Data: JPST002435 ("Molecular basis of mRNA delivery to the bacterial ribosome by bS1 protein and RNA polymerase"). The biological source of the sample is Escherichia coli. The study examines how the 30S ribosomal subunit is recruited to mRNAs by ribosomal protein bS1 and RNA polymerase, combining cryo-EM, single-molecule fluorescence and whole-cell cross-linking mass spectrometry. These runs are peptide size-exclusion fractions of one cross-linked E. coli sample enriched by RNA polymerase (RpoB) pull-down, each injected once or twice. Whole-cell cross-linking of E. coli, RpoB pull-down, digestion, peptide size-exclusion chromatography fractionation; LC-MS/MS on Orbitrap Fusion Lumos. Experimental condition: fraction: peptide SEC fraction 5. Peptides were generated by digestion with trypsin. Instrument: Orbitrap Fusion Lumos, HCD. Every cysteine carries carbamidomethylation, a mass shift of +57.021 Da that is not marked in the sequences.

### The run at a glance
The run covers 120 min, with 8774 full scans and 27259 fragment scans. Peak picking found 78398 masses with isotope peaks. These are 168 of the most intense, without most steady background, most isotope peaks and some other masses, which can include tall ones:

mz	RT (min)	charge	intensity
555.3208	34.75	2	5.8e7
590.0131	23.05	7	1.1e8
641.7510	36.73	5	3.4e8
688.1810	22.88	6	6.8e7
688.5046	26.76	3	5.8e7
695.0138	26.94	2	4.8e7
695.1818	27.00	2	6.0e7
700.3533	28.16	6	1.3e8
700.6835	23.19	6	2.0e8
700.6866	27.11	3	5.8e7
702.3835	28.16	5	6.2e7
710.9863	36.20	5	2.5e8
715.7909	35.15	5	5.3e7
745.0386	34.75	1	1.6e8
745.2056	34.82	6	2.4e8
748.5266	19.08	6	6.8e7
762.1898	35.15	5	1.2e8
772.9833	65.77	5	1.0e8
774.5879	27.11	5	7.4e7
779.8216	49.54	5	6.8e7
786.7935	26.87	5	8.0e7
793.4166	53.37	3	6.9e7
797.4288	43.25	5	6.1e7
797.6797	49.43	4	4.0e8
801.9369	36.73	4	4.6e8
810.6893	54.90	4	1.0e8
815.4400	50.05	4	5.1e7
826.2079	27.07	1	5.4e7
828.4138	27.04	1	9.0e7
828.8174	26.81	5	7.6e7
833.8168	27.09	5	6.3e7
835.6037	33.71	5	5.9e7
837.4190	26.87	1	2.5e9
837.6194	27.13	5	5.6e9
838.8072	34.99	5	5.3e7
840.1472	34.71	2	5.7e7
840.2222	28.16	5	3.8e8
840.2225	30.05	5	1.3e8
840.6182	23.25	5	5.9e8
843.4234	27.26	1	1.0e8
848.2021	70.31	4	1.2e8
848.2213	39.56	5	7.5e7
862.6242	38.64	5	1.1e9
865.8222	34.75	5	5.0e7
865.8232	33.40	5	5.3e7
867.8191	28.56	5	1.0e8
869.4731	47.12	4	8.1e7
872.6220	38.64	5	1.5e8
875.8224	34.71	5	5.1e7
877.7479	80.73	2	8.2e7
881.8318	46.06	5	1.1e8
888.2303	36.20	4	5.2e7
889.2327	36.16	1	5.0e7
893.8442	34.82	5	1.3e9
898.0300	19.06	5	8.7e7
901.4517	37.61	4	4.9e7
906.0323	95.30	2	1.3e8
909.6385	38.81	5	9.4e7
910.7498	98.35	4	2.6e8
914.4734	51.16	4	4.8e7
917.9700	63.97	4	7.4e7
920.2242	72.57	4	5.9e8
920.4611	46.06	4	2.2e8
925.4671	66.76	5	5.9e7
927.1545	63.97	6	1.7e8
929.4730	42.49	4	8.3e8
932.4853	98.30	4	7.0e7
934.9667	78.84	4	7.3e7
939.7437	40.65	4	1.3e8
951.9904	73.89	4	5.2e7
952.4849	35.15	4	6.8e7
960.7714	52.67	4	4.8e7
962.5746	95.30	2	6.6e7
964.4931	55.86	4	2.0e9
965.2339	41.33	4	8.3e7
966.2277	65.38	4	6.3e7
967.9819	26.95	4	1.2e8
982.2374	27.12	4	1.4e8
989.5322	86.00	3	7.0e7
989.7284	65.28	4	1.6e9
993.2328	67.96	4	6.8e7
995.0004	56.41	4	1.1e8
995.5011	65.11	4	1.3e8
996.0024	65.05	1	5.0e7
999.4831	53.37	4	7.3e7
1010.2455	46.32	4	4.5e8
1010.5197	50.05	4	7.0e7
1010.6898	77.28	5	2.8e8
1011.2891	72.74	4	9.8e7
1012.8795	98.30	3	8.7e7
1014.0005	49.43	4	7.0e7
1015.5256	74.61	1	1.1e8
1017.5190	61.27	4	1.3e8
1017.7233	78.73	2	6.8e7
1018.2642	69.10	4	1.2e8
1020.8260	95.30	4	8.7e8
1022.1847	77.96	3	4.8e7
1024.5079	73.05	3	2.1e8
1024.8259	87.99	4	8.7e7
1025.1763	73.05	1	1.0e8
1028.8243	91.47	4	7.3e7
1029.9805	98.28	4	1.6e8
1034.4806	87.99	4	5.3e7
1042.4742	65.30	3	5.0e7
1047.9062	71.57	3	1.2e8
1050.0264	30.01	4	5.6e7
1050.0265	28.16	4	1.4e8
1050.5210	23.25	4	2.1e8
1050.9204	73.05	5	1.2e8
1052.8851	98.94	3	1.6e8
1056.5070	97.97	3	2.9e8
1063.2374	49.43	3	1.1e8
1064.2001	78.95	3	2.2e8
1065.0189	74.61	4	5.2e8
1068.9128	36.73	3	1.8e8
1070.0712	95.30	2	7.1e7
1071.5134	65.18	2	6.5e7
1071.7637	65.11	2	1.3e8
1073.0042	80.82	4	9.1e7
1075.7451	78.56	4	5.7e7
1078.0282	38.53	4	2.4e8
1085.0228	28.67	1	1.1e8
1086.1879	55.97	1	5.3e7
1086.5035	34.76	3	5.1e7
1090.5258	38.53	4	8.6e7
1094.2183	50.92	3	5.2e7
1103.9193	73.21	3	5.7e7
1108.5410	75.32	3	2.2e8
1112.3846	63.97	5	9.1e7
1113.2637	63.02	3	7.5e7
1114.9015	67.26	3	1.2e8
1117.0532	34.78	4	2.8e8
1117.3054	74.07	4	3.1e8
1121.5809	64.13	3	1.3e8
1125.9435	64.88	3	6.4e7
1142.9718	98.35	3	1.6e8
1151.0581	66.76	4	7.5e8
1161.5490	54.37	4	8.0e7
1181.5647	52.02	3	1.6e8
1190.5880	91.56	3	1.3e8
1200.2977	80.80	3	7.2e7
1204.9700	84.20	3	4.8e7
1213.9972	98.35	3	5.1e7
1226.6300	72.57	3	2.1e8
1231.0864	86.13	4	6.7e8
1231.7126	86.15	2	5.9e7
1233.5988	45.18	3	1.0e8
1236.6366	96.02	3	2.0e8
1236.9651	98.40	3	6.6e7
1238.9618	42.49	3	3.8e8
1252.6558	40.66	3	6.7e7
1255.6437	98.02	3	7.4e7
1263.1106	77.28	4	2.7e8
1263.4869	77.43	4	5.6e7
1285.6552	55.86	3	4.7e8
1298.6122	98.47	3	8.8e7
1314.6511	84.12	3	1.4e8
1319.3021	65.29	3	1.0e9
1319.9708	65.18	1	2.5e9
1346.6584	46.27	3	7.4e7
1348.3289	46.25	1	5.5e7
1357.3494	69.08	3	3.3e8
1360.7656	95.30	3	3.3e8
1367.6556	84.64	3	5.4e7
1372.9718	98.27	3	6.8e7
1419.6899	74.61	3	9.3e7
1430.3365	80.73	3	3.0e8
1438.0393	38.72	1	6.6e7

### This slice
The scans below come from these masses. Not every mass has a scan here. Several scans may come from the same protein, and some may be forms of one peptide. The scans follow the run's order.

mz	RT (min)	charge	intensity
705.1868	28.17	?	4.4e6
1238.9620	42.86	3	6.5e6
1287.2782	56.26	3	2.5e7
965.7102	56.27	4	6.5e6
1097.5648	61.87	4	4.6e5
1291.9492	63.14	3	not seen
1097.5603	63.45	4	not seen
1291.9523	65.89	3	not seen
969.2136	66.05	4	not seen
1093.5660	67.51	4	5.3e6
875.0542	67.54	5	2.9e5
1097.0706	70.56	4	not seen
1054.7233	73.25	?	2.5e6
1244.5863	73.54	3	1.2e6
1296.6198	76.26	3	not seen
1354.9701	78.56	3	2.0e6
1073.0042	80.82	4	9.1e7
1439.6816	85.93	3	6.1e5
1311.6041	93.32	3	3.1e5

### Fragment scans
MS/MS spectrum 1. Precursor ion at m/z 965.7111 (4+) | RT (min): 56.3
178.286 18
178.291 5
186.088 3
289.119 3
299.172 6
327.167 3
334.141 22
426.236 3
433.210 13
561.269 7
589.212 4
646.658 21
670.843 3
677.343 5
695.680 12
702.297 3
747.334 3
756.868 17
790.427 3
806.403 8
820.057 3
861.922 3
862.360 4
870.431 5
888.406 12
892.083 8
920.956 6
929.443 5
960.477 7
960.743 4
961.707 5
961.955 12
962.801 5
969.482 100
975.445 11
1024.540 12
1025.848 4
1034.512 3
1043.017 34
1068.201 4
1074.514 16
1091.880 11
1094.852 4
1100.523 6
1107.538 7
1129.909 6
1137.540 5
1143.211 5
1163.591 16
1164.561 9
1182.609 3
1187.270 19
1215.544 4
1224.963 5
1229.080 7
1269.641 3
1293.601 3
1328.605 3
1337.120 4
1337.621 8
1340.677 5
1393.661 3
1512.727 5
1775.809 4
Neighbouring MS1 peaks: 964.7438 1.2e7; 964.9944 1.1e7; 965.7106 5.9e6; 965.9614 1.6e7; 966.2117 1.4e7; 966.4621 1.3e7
Annotated peaks:
int(QG): 186.088
int(PTQ): 327.167
b(3): 334.141
int(PTQV): 426.236
b(4): 433.210
b(5): 561.269
y(19)+++: 646.658
y(13)++: 670.843
y(6): 677.343
y(20)+++: 695.680
b(7): 747.334
y(15)++: 756.868
y(7): 790.427
y(16)++: 806.403
y(17)-NH3++: 861.922
b(8): 862.360
y(17)++: 870.431
y(18)++: 920.956
y(26)+++: 929.443
y(19)-H2O++: 960.477
y(19)++: 969.482
b(9): 975.445
y(9): 1024.540
y(20)-NH3++: 1034.512
y(20)++: 1043.017
b(10): 1074.514
y(31)+++: 1100.523
y(21)++: 1107.538
y(32)+++: 1143.211
y(22)++: 1164.561
y(11): 1182.609
y(23)++: 1229.080
y(12): 1269.641
y(24)++: 1293.601
y(25)-NH3++: 1328.605
y(25)++: 1337.120
y(25)++ 13C: 1337.621
y(13): 1340.677
y(26)++: 1393.661
y(15): 1512.727
b(16): 1775.809
Putative IDs:
#1 DAFVQGEDIVLSEENEFPTQVGDASGTPHLSVGCVR (confidence 99%)

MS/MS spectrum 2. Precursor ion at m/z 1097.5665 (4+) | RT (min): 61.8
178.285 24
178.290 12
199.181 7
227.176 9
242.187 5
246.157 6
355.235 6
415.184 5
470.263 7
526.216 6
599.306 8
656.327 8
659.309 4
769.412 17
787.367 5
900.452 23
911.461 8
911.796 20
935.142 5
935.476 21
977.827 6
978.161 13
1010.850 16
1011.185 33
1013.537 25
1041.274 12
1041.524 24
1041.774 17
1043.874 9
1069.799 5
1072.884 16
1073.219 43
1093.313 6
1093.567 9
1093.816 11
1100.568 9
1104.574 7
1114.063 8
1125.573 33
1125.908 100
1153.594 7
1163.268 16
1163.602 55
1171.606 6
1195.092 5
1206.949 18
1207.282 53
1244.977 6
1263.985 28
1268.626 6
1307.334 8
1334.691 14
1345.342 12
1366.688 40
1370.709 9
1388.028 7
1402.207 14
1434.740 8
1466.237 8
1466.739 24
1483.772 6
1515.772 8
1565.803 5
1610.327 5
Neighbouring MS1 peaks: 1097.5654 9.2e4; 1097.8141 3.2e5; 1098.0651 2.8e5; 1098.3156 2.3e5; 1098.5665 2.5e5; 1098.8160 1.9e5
Annotated peaks:
a(2): 199.181
b(2): 227.176
y(2): 246.157
b(3): 355.235
int(DEGL): 415.184
b(4): 470.263
b(5): 599.306
b(6): 656.327
b(7): 769.412
b(8): 900.452
y(24)+++: 911.461
y(24)+++ 13C: 911.796
y(25)+++: 935.142
y(26)+++: 977.827
y(26)+++ 13C: 978.161
y(27)+++: 1010.850
y(27)+++ 13C: 1011.185
b(9): 1013.537
y(28)+++: 1043.874
y(29)+++: 1072.884
y(29)+++ 13C: 1073.219
precursor-NH3++++: 1093.313
precursor-NH3++++ 13C: 1093.567
precursor-NH3++++ 13C2: 1093.816
b(10): 1100.568
y(31)+++: 1125.573
y(31)+++ 13C: 1125.908
b(11)-H2O: 1153.594
y(32)+++: 1163.268
y(32)+++ 13C: 1163.602
b(11): 1171.606
y(21)++: 1195.092
y(33)+++: 1206.949
y(33)+++ 13C: 1207.282
y(22)++: 1268.626
y(24)-CH4SO++: 1334.691
y(24)++: 1366.688
y(25)++: 1402.207
y(26)++: 1466.237
y(26)++ 13C: 1466.739
y(27)-CH4SO++: 1483.772
y(27)++: 1515.772
Putative IDs:
#1 ILQDEGLMISASVVQAPVFYGHAQM[Oxidation]VNFEALRPLAAEEAR (confidence 90%)

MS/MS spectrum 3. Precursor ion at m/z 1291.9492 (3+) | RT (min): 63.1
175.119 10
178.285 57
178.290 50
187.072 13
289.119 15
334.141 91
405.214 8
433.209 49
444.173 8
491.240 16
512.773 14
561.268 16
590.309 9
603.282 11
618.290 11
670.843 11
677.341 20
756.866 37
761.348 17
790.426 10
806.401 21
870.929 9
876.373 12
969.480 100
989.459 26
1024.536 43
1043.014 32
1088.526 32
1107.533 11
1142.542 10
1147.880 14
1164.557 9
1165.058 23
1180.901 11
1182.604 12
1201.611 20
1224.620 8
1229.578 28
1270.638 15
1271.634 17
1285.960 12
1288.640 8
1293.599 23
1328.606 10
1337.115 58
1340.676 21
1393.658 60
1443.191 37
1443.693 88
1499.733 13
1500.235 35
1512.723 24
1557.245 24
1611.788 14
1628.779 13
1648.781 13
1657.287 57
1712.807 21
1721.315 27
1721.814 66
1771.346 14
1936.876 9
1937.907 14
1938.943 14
Against scan 1, the neutral mass is about 14.01 Da heavier. Shared peaks include scan 1's y(16)++, y(19)++, y(20)++, y(21)++, y(22)++, y(24)++, y(25)++ and y(26)++. Shifted by that mass: scan 1's b(7) to 761.348, b(8) to 876.373, b(9) to 989.459, b(10) to 1088.526.
Annotated peaks:
y(1): 175.119
b(2): 187.072
b(3): 334.141
a(4): 405.214
b(4): 433.209
int(QGE[Methyl]D): 444.173
y(4): 491.240
y(9)++: 512.773
b(5): 561.268
y(5): 590.309
b(6): 618.290
y(13)++: 670.843
y(6): 677.341
y(15)++: 756.866
b(7): 761.348
y(7): 790.426
y(16)++: 806.401
b(8): 876.373
y(19)++: 969.480
b(9): 989.459
y(9): 1024.536
y(20)++: 1043.014
b(10): 1088.526
y(21)++: 1107.533
y(22)++: 1164.557
y(22)++ 13C: 1165.058
y(33)+++: 1180.901
y(11): 1182.604
b(11): 1201.611
b(12)-H2O: 1270.638
b(12)-H2O 13C: 1271.634
b(12): 1288.640
y(24)++: 1293.599
y(25)-NH3++: 1328.606
y(25)++: 1337.115
y(13): 1340.676
y(26)++: 1393.658
y(27)++: 1443.191
y(27)++ 13C: 1443.693
y(28)++: 1499.733
y(28)++ 13C: 1500.235
y(15): 1512.723
y(29)++: 1557.245
y(16): 1611.788
y(30)++: 1628.779
y(31)-NH3++: 1648.781
y(31)++: 1657.287
y(32)-NH3++: 1712.807
y(32)++: 1721.315
y(32)++ 13C: 1721.814
b(17): 1936.876
Putative IDs:
#1 DAFVQGE[Methyl]DIVLSEENEFPTQVGDASGTPHLSVGCVR (confidence 90%)

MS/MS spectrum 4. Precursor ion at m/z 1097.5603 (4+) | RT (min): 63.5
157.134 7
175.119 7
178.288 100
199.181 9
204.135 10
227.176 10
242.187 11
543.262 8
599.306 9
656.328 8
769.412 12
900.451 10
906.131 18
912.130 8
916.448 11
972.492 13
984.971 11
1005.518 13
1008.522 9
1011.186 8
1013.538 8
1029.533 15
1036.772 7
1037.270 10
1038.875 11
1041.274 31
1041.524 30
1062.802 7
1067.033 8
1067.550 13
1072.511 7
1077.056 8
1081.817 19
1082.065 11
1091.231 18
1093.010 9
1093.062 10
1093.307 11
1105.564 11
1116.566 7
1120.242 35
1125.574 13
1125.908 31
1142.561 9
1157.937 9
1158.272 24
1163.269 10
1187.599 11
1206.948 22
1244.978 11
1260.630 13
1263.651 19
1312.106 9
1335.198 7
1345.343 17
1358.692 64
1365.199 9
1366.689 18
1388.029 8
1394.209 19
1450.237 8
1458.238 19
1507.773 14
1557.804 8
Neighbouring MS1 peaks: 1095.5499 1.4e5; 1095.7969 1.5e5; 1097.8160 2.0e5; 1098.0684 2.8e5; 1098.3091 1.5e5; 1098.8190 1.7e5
The same precursor as scan 2, but 2 min later. A modification may sit on another residue here, which would move the fragments between the two sites. The peaks in common include scan 2's b(2), b(5), b(6), b(7) and y(33)+++.
Annotated peaks:
y(1): 175.119
a(2): 199.181
b(2): 227.176
b(5): 599.306
b(6): 656.328
b(7): 769.412
y(24)+++: 906.131
b(8): 916.448
y(26)+++: 972.492
y(27)+++: 1005.518
y(18)++: 1008.522
b(9): 1029.533
y(29)+++: 1067.550
y(19)++: 1077.056
y(30)+++: 1091.231
precursor-H2O++++: 1093.062
precursor-NH3++++: 1093.307
y(20)++: 1105.564
b(10): 1116.566
y(31)+++: 1120.242
y(32)+++: 1157.937
y(32)+++ 13C: 1158.272
b(11): 1187.599
y(33)+++: 1206.948
y(22)++: 1260.630
y(35)+++: 1263.651
y(24)++: 1358.692
y(25)++: 1394.209
b(27)++: 1458.238
y(27)++: 1507.773
Putative IDs:
#1 ILQDEGLM[Oxidation]ISASVVQAPVFYGHAQMVNFEALRPLAAEEAR (confidence 90%)

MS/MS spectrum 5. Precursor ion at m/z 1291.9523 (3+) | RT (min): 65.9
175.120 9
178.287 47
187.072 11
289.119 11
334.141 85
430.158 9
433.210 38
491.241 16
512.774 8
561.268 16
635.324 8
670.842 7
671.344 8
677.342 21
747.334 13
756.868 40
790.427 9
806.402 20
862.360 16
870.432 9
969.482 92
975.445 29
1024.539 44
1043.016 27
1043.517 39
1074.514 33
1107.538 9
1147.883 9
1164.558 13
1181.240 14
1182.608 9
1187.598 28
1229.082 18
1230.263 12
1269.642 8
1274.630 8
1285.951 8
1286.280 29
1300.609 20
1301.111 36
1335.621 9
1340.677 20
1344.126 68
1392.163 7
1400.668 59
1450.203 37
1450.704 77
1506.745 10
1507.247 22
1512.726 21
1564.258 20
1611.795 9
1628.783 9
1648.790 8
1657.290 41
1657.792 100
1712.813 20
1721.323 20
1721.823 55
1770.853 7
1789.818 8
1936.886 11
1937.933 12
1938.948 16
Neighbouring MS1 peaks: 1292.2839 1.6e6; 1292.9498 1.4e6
Same precursor as scan 3, but 3 min later. A modification may sit on another residue here, which would move the fragments between the two sites. Recurring here: that scan's y(16)++, y(19)++, y(20)++, y(21)++, y(22)++, y(30)++, y(31)++ and y(32)++.
Annotated peaks:
y(1): 175.120
b(2): 187.072
b(3): 334.141
int(QGED): 430.158
b(4): 433.210
y(4): 491.241
y(9)++: 512.774
b(5): 561.268
y(12)++: 635.324
y(13)++: 670.842
y(13)++ 13C: 671.344
y(6): 677.342
b(7): 747.334
y(15)++: 756.868
y(7): 790.427
y(16)++: 806.402
b(8): 862.360
y(17)++: 870.432
y(19)++: 969.482
b(9): 975.445
y(9): 1024.539
y(20)++: 1043.016
y(20)++ 13C: 1043.517
b(10): 1074.514
y(21)++: 1107.538
y(22)++: 1164.558
y(11): 1182.608
b(11): 1187.598
y(23)++: 1229.082
y(12): 1269.642
b(12): 1274.630
precursor-H2O+++: 1285.951
precursor-NH3+++: 1286.280
y(24)++: 1300.609
y(24)++ 13C: 1301.111
y(25)-NH3++: 1335.621
y(13): 1340.677
y(25)++: 1344.126
y(26)-NH3++: 1392.163
y(26)++: 1400.668
y(27)++: 1450.203
y(27)++ 13C: 1450.704
y(28)++: 1506.745
y(28)++ 13C: 1507.247
y(15): 1512.726
y(29)++: 1564.258
y(16): 1611.795
y(30)++: 1628.783
y(31)-NH3++: 1648.790
y(31)++: 1657.290
y(31)++ 13C: 1657.792
y(32)-NH3++: 1712.813
y(32)++: 1721.323
y(32)++ 13C: 1721.823
y(33)++: 1770.853
b(16): 1789.818
b(17): 1936.886
Putative IDs:
#1 DAFVQGEDIVLSE[Methyl]ENEFPTQVGDASGTPHLSVGCVR (confidence 85%)
#2 DAFVQGEDIVLSEE[Methyl]NEFPTQVGDASGTPHLSVGCVR (confidence 5%)
The doubt is over which residue is modified.

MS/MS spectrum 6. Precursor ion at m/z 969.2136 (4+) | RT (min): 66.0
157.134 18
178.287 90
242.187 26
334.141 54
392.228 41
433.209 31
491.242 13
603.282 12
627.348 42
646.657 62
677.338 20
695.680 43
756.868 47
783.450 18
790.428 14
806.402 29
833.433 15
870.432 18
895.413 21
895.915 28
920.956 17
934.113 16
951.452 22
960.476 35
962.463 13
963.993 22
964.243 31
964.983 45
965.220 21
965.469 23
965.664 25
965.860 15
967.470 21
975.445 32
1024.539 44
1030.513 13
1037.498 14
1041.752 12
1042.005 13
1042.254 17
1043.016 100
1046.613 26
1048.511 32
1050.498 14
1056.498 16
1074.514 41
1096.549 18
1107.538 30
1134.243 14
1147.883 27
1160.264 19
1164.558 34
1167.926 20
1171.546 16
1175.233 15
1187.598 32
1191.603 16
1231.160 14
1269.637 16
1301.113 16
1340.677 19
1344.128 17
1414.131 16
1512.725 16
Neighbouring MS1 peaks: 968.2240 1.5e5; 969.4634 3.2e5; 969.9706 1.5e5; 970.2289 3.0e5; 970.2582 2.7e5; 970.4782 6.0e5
Annotated peaks:
b(3): 334.141
b(4): 433.209
y(4): 491.242
y(19)+++: 646.657
y(6): 677.338
y(20)+++: 695.680
y(15)++: 756.868
y(7): 790.428
y(16)++: 806.402
y(17)++: 870.432
y(18)++: 920.956
y(26)+++: 934.113
y(19)-H2O++: 960.476
b(9): 975.445
y(9): 1024.539
y(20)++: 1043.016
b(10)-H2O: 1056.498
b(10): 1074.514
y(21)++: 1107.538
y(32)+++: 1147.883
y(22)++: 1164.558
b(11): 1187.598
y(12): 1269.637
y(13): 1340.677
y(25)++: 1344.128
y(15): 1512.725
Putative IDs:
#1 DAFVQGEDIVLSEE[Methyl]NEFPTQVGDASGTPHLSVGCVR (confidence 45%)
#2 DAFVQGEDIVLSE[Methyl]ENEFPTQVGDASGTPHLSVGCVR (confidence 45%)
The doubt is over which residue is modified.

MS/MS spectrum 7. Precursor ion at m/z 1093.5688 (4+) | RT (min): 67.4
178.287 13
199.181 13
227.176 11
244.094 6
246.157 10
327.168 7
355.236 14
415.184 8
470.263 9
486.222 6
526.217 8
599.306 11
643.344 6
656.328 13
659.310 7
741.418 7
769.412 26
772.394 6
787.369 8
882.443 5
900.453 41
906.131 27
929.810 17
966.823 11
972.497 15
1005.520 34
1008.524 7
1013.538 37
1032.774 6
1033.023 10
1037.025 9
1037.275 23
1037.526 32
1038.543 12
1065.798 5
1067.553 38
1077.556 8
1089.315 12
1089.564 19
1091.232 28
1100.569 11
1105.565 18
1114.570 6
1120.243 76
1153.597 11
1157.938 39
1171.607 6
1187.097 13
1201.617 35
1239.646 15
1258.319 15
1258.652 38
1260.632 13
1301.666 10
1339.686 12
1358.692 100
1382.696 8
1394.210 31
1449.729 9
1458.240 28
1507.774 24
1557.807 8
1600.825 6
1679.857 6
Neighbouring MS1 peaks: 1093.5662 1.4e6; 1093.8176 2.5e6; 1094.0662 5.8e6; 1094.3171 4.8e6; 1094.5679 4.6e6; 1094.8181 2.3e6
Relative to scan 4, the neutral mass is about 15.97 Da lighter. The peaks in common include that scan's y(25)++, y(26)+++, y(27)++, y(27)+++, y(29)+++, y(30)+++, y(31)+++ and y(32)+++. Shifted by that mass, divided by the ion's charge: scan 4's b(11) to 1171.607, y(33)+++ to 1201.617, y(35)+++ to 1258.319.
Annotated peaks:
a(2): 199.181
b(2): 227.176
int(QD): 244.094
y(2): 246.157
b(3): 355.236
int(DEGL): 415.184
b(4): 470.263
int(LQDE): 486.222
b(5): 599.306
b(6): 656.328
a(7): 741.418
b(7): 769.412
b(8)-H2O: 882.443
b(8): 900.453
y(24)+++: 906.131
y(25)+++: 929.810
y(26)+++: 972.497
y(27)+++: 1005.520
y(18)++: 1008.524
b(9): 1013.538
y(38)++++: 1037.025
y(38)++++ 13C: 1037.275
y(38)++++ 13C2: 1037.526
y(28)+++: 1038.543
y(29)+++: 1067.553
precursor-NH3++++: 1089.315
precursor-NH3++++ 13C: 1089.564
y(30)+++: 1091.232
b(10): 1100.569
y(20)++: 1105.565
y(31)+++: 1120.243
b(11)-H2O: 1153.597
y(32)+++: 1157.938
b(11): 1171.607
y(21)++: 1187.097
y(33)+++: 1201.617
y(35)+++: 1258.319
y(35)+++ 13C: 1258.652
y(22)++: 1260.632
y(37)+++: 1339.686
y(24)++: 1358.692
y(25)++: 1394.210
y(26)-NH3++: 1449.729
y(26)++: 1458.240
y(27)++: 1507.774
y(29)++: 1600.825
y(31)++: 1679.857
Putative IDs:
#1 ILQDEGLMISASVVQAPVFYGHAQMVNFEALRPLAAEEAR (confidence 99%)

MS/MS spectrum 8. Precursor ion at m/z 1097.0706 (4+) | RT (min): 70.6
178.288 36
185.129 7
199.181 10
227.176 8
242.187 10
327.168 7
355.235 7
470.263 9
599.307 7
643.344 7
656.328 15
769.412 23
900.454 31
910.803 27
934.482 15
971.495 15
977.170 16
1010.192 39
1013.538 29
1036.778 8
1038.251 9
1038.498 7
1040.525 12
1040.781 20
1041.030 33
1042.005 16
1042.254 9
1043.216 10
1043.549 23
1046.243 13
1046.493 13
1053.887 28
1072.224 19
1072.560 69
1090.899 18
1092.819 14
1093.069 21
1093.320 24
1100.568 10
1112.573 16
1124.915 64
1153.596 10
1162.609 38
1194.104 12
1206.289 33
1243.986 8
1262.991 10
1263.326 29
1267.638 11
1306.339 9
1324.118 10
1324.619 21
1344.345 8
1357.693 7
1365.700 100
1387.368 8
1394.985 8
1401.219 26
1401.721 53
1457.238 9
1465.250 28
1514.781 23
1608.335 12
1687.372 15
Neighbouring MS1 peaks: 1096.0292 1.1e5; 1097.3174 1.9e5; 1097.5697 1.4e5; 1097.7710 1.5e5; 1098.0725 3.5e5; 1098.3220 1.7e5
Annotated peaks:
int(AL): 185.129
a(2): 199.181
b(2): 227.176
b(3): 355.235
b(4): 470.263
b(5): 599.307
b(6): 656.328
b(7): 769.412
b(8): 900.454
y(24)+++: 910.803
y(25)+++: 934.482
y(17)-NH3++: 971.495
y(26)+++: 977.170
y(27)+++: 1010.192
b(9): 1013.538
y(38)++++: 1040.525
y(38)++++ 13C: 1040.781
y(38)++++ 13C2: 1041.030
y(28)+++: 1043.216
y(28)+++ 13C: 1043.549
y(29)+++: 1072.224
y(29)+++ 13C: 1072.560
precursor-NH3++++: 1092.819
precursor-NH3++++ 13C: 1093.069
precursor-NH3++++ 13C2: 1093.320
b(10): 1100.568
y(20)++: 1112.573
y(31)+++: 1124.915
b(11)-H2O: 1153.596
y(32)+++: 1162.609
y(21)++: 1194.104
y(33)+++: 1206.289
y(34)+++: 1243.986
y(35)+++: 1262.991
y(35)+++ 13C: 1263.326
y(22)++: 1267.638
y(37)+++: 1344.345
y(24)++: 1365.700
y(25)++: 1401.219
y(25)++ 13C: 1401.721
y(26)++: 1465.250
y(27)++: 1514.781
b(31)++: 1687.372
Putative IDs:
#1 ILQDEGLMISASVVQAPVFYGHAQMVNFE[Methyl]ALRPLAAEEAR (confidence 10%)
#2 ILQDEGLMISASVVQAPVFYGHAQMVNFEALRPLAAE[Methyl]EAR (confidence 10%)
#3 ILQDEGLMISASVVQAPVFYGHAQMVNFEALRPLAAEE[Methyl]AR (confidence 10%)
#4 ILQDEGLMISASVVQAPVFYGHAQMVNFEALR[Methyl]PLAAEEAR (confidence 5%)
The doubt is over which residue is modified.

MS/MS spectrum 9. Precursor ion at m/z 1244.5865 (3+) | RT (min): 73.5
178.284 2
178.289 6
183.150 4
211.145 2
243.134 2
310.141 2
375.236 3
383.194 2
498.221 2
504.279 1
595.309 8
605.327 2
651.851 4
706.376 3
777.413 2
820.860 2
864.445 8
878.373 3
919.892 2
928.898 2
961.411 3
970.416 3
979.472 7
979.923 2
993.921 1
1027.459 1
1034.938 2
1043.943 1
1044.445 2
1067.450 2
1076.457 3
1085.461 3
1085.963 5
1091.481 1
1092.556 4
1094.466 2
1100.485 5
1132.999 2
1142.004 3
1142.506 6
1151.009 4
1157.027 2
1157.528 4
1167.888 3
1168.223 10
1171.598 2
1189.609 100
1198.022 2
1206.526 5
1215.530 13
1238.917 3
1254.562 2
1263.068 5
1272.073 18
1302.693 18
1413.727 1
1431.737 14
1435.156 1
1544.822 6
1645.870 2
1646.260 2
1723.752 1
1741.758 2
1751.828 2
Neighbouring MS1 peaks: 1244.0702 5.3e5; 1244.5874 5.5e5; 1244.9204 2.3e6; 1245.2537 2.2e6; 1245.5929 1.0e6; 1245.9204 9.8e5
Annotated peaks:
int(PI-CO): 183.150
int(PI): 211.145
int(IE): 243.134
b(3)-H2O: 310.141
y(3): 375.236
int(PIGD): 383.194
int(PIGDD): 498.221
y(4): 504.279
y(11)++: 595.309
y(5): 605.327
y(12)++: 651.851
y(6): 706.376
y(7): 777.413
y(8): 864.445
y(9): 979.472
b(19)-H2O++: 1034.938
b(19)++: 1043.943
b(19)++ 13C: 1044.445
b(20)-H2O++: 1085.461
b(20)-H2O++ 13C: 1085.963
y(10): 1092.556
b(20)++: 1094.466
b(21)-H2O++: 1142.004
b(21)-H2O++ 13C: 1142.506
b(21)++: 1151.009
y(32)+++: 1167.888
y(32)+++ 13C: 1168.223
y(11)-H2O: 1171.598
y(11): 1189.609
b(22)-H2O++: 1206.526
b(22)++: 1215.530
precursor-NH3+++: 1238.917
b(23)-H2O++: 1263.068
b(23)++: 1272.073
y(12): 1302.693
y(13)-H2O: 1413.727
y(13): 1431.737
y(14): 1544.822
y(15): 1645.870
y(30)++: 1646.260
b(16)-H2O: 1723.752
b(16): 1741.758
Putative IDs:
#1 ETPIGDDEDSHLGDFIEDTTLELPLDSATTESLR (confidence 90%)

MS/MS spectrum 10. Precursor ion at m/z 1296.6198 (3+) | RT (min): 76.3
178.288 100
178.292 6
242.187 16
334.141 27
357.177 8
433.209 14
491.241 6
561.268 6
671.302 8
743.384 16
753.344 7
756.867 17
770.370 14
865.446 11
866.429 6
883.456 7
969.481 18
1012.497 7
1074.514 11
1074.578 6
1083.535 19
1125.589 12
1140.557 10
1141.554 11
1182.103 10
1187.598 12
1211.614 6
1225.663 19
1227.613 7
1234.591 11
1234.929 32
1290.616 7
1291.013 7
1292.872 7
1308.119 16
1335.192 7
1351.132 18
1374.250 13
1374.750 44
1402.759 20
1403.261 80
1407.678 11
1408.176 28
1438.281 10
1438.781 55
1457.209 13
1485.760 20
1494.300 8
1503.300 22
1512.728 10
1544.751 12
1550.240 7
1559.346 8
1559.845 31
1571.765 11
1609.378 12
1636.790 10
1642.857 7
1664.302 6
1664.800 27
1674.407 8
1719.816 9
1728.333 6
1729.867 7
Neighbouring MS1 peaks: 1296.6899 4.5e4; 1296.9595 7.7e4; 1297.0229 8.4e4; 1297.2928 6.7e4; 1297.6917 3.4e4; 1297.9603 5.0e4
Annotated peaks:
b(3): 334.141
b(4): 433.209
y(4): 491.241
b(5): 561.268
y(15)++: 756.867
y(19)++: 969.481
b(10): 1074.514
y(10): 1125.589
b(11): 1187.598
precursor-H2O+++: 1290.616
y(25)++: 1351.132
y(26)++: 1407.678
y(26)++ 13C: 1408.176
y(27)++: 1457.209
y(15): 1512.728
y(31)++: 1664.302
y(32)-NH3++: 1719.816
y(32)++: 1728.333
Putative IDs:
#1 DAFVQGEDIVLSE[Methyl]E[Methyl]NEFPTQVGDASGTPHLSVGCVR (confidence 15%)
#2 DAFVQGEDIVLSE[Methyl]ENE[Methyl]FPTQVGDASGTPHLSVGCVR (confidence 15%)
#3 DAFVQGEDIVLSEE[Methyl]NE[Methyl]FPTQVGDASGTPHLSVGCVR (confidence 15%)
The doubt is over which residue is modified.

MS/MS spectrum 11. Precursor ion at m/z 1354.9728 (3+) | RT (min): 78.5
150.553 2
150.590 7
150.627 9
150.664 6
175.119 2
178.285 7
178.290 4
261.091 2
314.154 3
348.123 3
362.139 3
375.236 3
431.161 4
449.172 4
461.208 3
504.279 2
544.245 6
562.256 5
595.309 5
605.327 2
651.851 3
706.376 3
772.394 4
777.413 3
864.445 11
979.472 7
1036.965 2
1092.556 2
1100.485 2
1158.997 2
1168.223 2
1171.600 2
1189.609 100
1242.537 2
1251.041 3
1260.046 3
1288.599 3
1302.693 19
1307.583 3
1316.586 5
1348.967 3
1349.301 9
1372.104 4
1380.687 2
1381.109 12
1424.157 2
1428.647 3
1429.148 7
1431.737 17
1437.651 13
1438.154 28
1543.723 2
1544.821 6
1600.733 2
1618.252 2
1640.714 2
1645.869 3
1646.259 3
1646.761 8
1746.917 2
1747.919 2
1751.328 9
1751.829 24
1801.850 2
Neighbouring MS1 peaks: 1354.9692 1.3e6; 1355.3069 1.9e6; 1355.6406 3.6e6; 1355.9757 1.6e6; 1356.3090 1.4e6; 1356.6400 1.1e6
Against scan 9, the neutral mass is about 331.16 Da heavier. The peaks in common include that scan's y(11), y(11)++, y(12), y(12)++, y(13), y(14), y(15) and y(30)++. Moved by the same mass, divided by the ion's charge: that scan's b(20)++ to 1260.046 (b(23)++ here), b(21)++ to 1316.586 (b(24)++ here), b(22)++ to 1381.109 (b(25)++ here), b(23)++ to 1437.651 (b(26)++ here).
Annotated peaks:
y(1): 175.119
int(ME): 261.091
b(3)-H2O: 314.154
int(SME): 348.123
int(MET): 362.139
y(3): 375.236
int(SMET): 449.172
b(4): 461.208
y(4): 504.279
b(5)-H2O: 544.245
b(5): 562.256
y(11)++: 595.309
y(5): 605.327
y(12)++: 651.851
y(6): 706.376
b(7): 772.394
y(7): 777.413
y(8): 864.445
y(9): 979.472
b(19)++: 1036.965
y(10): 1092.556
b(21)++: 1158.997
y(11)-H2O: 1171.600
y(11): 1189.609
b(23)-H2O++: 1251.041
b(23)++: 1260.046
y(12): 1302.693
b(24)-H2O++: 1307.583
b(24)++: 1316.586
precursor-H2O+++: 1348.967
precursor-NH3+++: 1349.301
b(25)-H2O++: 1372.104
y(25)++: 1380.687
b(25)++: 1381.109
b(26)-H2O++: 1428.647
b(26)-H2O++ 13C: 1429.148
y(13): 1431.737
b(26)++: 1437.651
b(26)++ 13C: 1438.154
y(14): 1544.821
b(15): 1640.714
y(15): 1645.869
y(30)++: 1646.259
y(30)++ 13C: 1646.761
y(16): 1746.917
y(16) 13C: 1747.919
y(32)++: 1751.328
y(32)++ 13C: 1751.829
y(33)++: 1801.850
Putative IDs:
#1 ISMETPIGDDEDSHLGDFIEDTTLELPLDSATTESLR (confidence 99%)

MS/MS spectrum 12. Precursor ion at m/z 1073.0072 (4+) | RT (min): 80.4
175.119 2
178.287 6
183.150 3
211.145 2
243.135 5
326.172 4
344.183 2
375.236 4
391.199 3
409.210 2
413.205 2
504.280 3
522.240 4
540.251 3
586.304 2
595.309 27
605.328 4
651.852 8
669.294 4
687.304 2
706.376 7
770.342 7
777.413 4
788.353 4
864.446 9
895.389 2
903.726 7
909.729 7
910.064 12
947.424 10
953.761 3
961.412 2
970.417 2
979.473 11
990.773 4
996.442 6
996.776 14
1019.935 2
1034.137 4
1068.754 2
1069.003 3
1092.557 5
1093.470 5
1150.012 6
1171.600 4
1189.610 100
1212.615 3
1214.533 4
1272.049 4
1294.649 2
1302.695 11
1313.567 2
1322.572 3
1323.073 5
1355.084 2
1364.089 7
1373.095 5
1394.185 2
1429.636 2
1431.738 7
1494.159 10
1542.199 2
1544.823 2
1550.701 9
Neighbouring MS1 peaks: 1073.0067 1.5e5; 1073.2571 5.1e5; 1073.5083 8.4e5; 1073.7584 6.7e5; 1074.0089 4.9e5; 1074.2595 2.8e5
Relative to scan 11, the neutral mass is about 226.10 Da heavier. Shared peaks include that scan's y(9), y(10), y(11), y(11)++, y(12), y(12)++, y(13) and y(14). Shifted by that mass, divided by the ion's charge: that scan's b(4) to 687.304 (b(6) here), b(5) to 788.353 (b(7) here), b(19)++ to 1150.012 (b(21)++ here), b(21)++ to 1272.049 (b(23)++ here), b(23)++ to 1373.095 (b(25)++ here).
Annotated peaks:
y(1): 175.119
int(PI-CO): 183.150
int(PI): 211.145
int(IE): 243.135
int(PLD): 326.172
int(TLE): 344.183
y(3): 375.236
b(4)-H2O: 409.210
int(PLDS): 413.205
y(4): 504.280
b(5)-H2O: 540.251
y(11)-H2O++: 586.304
y(11)++: 595.309
y(5): 605.328
y(12)++: 651.852
b(6)-H2O: 669.294
b(6): 687.304
y(6): 706.376
b(7)-H2O: 770.342
y(7): 777.413
b(7): 788.353
y(8): 864.446
y(9): 979.473
b(19)++: 1019.935
precursor-NH3++++: 1068.754
precursor-NH3++++ 13C: 1069.003
y(10): 1092.557
b(20)++: 1093.470
b(21)++: 1150.012
y(11)-H2O: 1171.600
y(11): 1189.610
b(22)++: 1214.533
b(23)++: 1272.049
y(12): 1302.695
b(24)-H2O++: 1313.567
b(24)++: 1322.572
b(24)++ 13C: 1323.073
b(25)-H2O++: 1364.089
b(25)++: 1373.095
b(26)++: 1429.636
y(13): 1431.738
b(27)++: 1494.159
y(14): 1544.823
b(28)++: 1550.701
Putative IDs:
#1 EPISMETPIGDDEDSHLGDFIEDTTLELPLDSATTESLR (confidence 98%)

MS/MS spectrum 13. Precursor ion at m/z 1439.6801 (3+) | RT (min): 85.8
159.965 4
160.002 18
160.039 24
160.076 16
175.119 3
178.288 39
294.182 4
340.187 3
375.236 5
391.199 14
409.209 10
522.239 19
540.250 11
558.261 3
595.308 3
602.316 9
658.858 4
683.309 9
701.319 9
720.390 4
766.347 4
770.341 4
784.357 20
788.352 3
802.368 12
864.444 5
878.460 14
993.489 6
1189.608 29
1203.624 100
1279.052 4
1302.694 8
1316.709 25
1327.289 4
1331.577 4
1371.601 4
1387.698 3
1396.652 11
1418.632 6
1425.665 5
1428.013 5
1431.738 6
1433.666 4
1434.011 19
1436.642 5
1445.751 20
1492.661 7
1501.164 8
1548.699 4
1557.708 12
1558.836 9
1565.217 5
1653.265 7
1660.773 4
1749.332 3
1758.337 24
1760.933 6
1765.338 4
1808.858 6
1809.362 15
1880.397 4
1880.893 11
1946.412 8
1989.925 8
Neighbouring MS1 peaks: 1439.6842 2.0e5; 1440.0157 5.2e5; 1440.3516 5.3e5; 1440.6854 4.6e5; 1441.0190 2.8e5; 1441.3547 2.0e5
Annotated peaks:
y(1): 175.119
b(3): 340.187
y(3): 375.236
b(4)-H2O: 409.209
b(5)-H2O: 540.250
b(5): 558.261
y(11)++: 602.316
y(12)++: 658.858
b(6)-H2O: 683.309
b(6): 701.319
y(6): 720.390
b(7)-H2O: 784.357
b(7): 802.368
y(8): 878.460
y(9): 993.489
y(11): 1203.624
b(23)++: 1279.052
y(12): 1316.709
y(25)++: 1387.698
precursor-H2O+++: 1433.666
precursor-NH3+++: 1434.011
b(26)++: 1436.642
y(13): 1445.751
b(27)++: 1501.164
b(28)-H2O++: 1548.699
b(28)++: 1557.708
y(14): 1558.836
y(30)++: 1653.265
y(32)-H2O++: 1749.332
y(32)++: 1758.337
y(16): 1760.933
y(33)++: 1808.858
y(33)++ 13C: 1809.362
y(34)++: 1880.397
y(34)++ 13C: 1880.893
Putative IDs:
#1 EPISME[Methyl]TPIGDDEDSHLGDFIEDTTLELPLDSATTE[Methyl]SLR (confidence 40%)

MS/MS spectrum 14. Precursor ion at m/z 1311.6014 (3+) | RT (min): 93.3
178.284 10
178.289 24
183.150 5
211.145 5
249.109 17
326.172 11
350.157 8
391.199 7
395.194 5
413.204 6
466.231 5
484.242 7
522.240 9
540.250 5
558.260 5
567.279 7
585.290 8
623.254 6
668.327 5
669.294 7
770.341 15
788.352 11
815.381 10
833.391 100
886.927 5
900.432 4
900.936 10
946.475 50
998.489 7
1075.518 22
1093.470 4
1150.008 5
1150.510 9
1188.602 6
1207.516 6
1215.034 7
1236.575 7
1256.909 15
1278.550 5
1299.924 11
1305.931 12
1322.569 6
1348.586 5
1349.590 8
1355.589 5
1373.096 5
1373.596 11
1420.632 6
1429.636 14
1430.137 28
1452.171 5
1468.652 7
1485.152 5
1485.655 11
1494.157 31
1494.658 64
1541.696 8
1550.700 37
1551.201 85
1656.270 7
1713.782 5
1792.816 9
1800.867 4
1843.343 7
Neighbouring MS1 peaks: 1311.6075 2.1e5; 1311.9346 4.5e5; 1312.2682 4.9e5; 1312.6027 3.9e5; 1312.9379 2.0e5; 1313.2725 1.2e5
Compared with scan 12, the neutral mass is about 356.22 Da lighter. Shared peaks include that scan's b(7), b(20)++, b(21)++, b(24)++, b(25)++, b(26)++, b(27)++ and b(28)++. Shifted by that mass: that scan's y(5) to 249.109 (y(2) here), y(6) to 350.157 (y(3) here), y(9) to 623.254 (y(6) here), y(11) to 833.391 (y(8) here), y(12) to 946.475 (y(9) here).
Annotated peaks:
int(PI-CO): 183.150
int(PI): 211.145
y(2): 249.109
int(PLD): 326.172
y(3): 350.157
int(PLDS): 413.204
int(PLDSA): 484.242
b(5)-H2O: 540.250
b(5): 558.260
int(PLDSAT): 585.290
y(6): 623.254
b(6)-H2O: 669.294
b(7)-H2O: 770.341
b(7): 788.352
y(8)-H2O: 815.381
y(8): 833.391
y(9): 946.475
b(9): 998.489
y(10): 1075.518
b(20)++: 1093.470
b(21)++: 1150.008
b(21)++ 13C: 1150.510
y(11): 1188.602
precursor-NH3+++: 1305.931
b(24)++: 1322.569
b(25)++: 1373.096
b(25)++ 13C: 1373.596
b(26)-H2O++: 1420.632
b(26)++: 1429.636
b(26)++ 13C: 1430.137
b(27)-H2O++: 1485.152
b(27)-H2O++ 13C: 1485.655
b(27)++: 1494.157
b(27)++ 13C: 1494.658
b(28)-H2O++: 1541.696
b(28)++: 1550.700
b(28)++ 13C: 1551.201
Putative IDs:
#1 EPISMETPIGDDEDSHLGDFIEDTTLELPLDSATTE (confidence 90%)

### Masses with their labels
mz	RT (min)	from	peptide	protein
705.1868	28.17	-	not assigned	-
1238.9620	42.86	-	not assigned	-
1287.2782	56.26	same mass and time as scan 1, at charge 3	DAFVQGEDIVLSEENEFPTQVGDASGTPHLSVGCVR	usg
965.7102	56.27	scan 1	DAFVQGEDIVLSEENEFPTQVGDASGTPHLSVGCVR	usg
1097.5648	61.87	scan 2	ILQDEGLMISASVVQAPVFYGHAQM[Oxidation]VNFEALRPLAAEEAR	usg
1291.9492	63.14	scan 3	DAFVQGE[Methyl]DIVLSEENEFPTQVGDASGTPHLSVGCVR	usg
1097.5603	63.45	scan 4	ILQDEGLM[Oxidation]ISASVVQAPVFYGHAQMVNFEALRPLAAEEAR	usg
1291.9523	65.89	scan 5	DAFVQGEDIVLSE[Methyl]ENEFPTQVGDASGTPHLSVGCVR (site uncertain)	usg
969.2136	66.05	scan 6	DAFVQGEDIVLSEE[Methyl]NEFPTQVGDASGTPHLSVGCVR (site uncertain)	usg
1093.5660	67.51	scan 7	ILQDEGLMISASVVQAPVFYGHAQMVNFEALRPLAAEEAR	usg
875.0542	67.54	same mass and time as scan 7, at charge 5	ILQDEGLMISASVVQAPVFYGHAQMVNFEALRPLAAEEAR	usg
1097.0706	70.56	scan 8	ILQDEGLMISASVVQAPVFYGHAQMVNFE[Methyl]ALRPLAAEEAR (only a guess)	usg, if the peptide is right
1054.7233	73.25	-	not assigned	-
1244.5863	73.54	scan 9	ETPIGDDEDSHLGDFIEDTTLELPLDSATTESLR	rpoD
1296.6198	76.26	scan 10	DAFVQGEDIVLSE[Methyl]E[Methyl]NEFPTQVGDASGTPHLSVGCVR (only a guess)	usg, if the peptide is right
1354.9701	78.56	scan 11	ISMETPIGDDEDSHLGDFIEDTTLELPLDSATTESLR	rpoD
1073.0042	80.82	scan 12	EPISMETPIGDDEDSHLGDFIEDTTLELPLDSATTESLR	rpoD
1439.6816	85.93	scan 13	EPISME[Methyl]TPIGDDEDSHLGDFIEDTTLELPLDSATTE[Methyl]SLR (only a guess)	rpoD, if the peptide is right
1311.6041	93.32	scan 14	EPISMETPIGDDEDSHLGDFIEDTTLELPLDSATTE	rpoD

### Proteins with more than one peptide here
- Scans 1, 2, 3, 4, 5, 6 and 7: 2 peptides of USG-1 protein (usg, P08390). These scans cover residues 223-298 of its 337 residues. Scans 8 and 10 may belong here too.
- Scans 9, 11, 12 and 14: 4 peptides of RNA polymerase sigma factor RpoD (rpoD, P00579). These scans cover residues 503-541 of its 613 residues. Scan 13 may belong here too.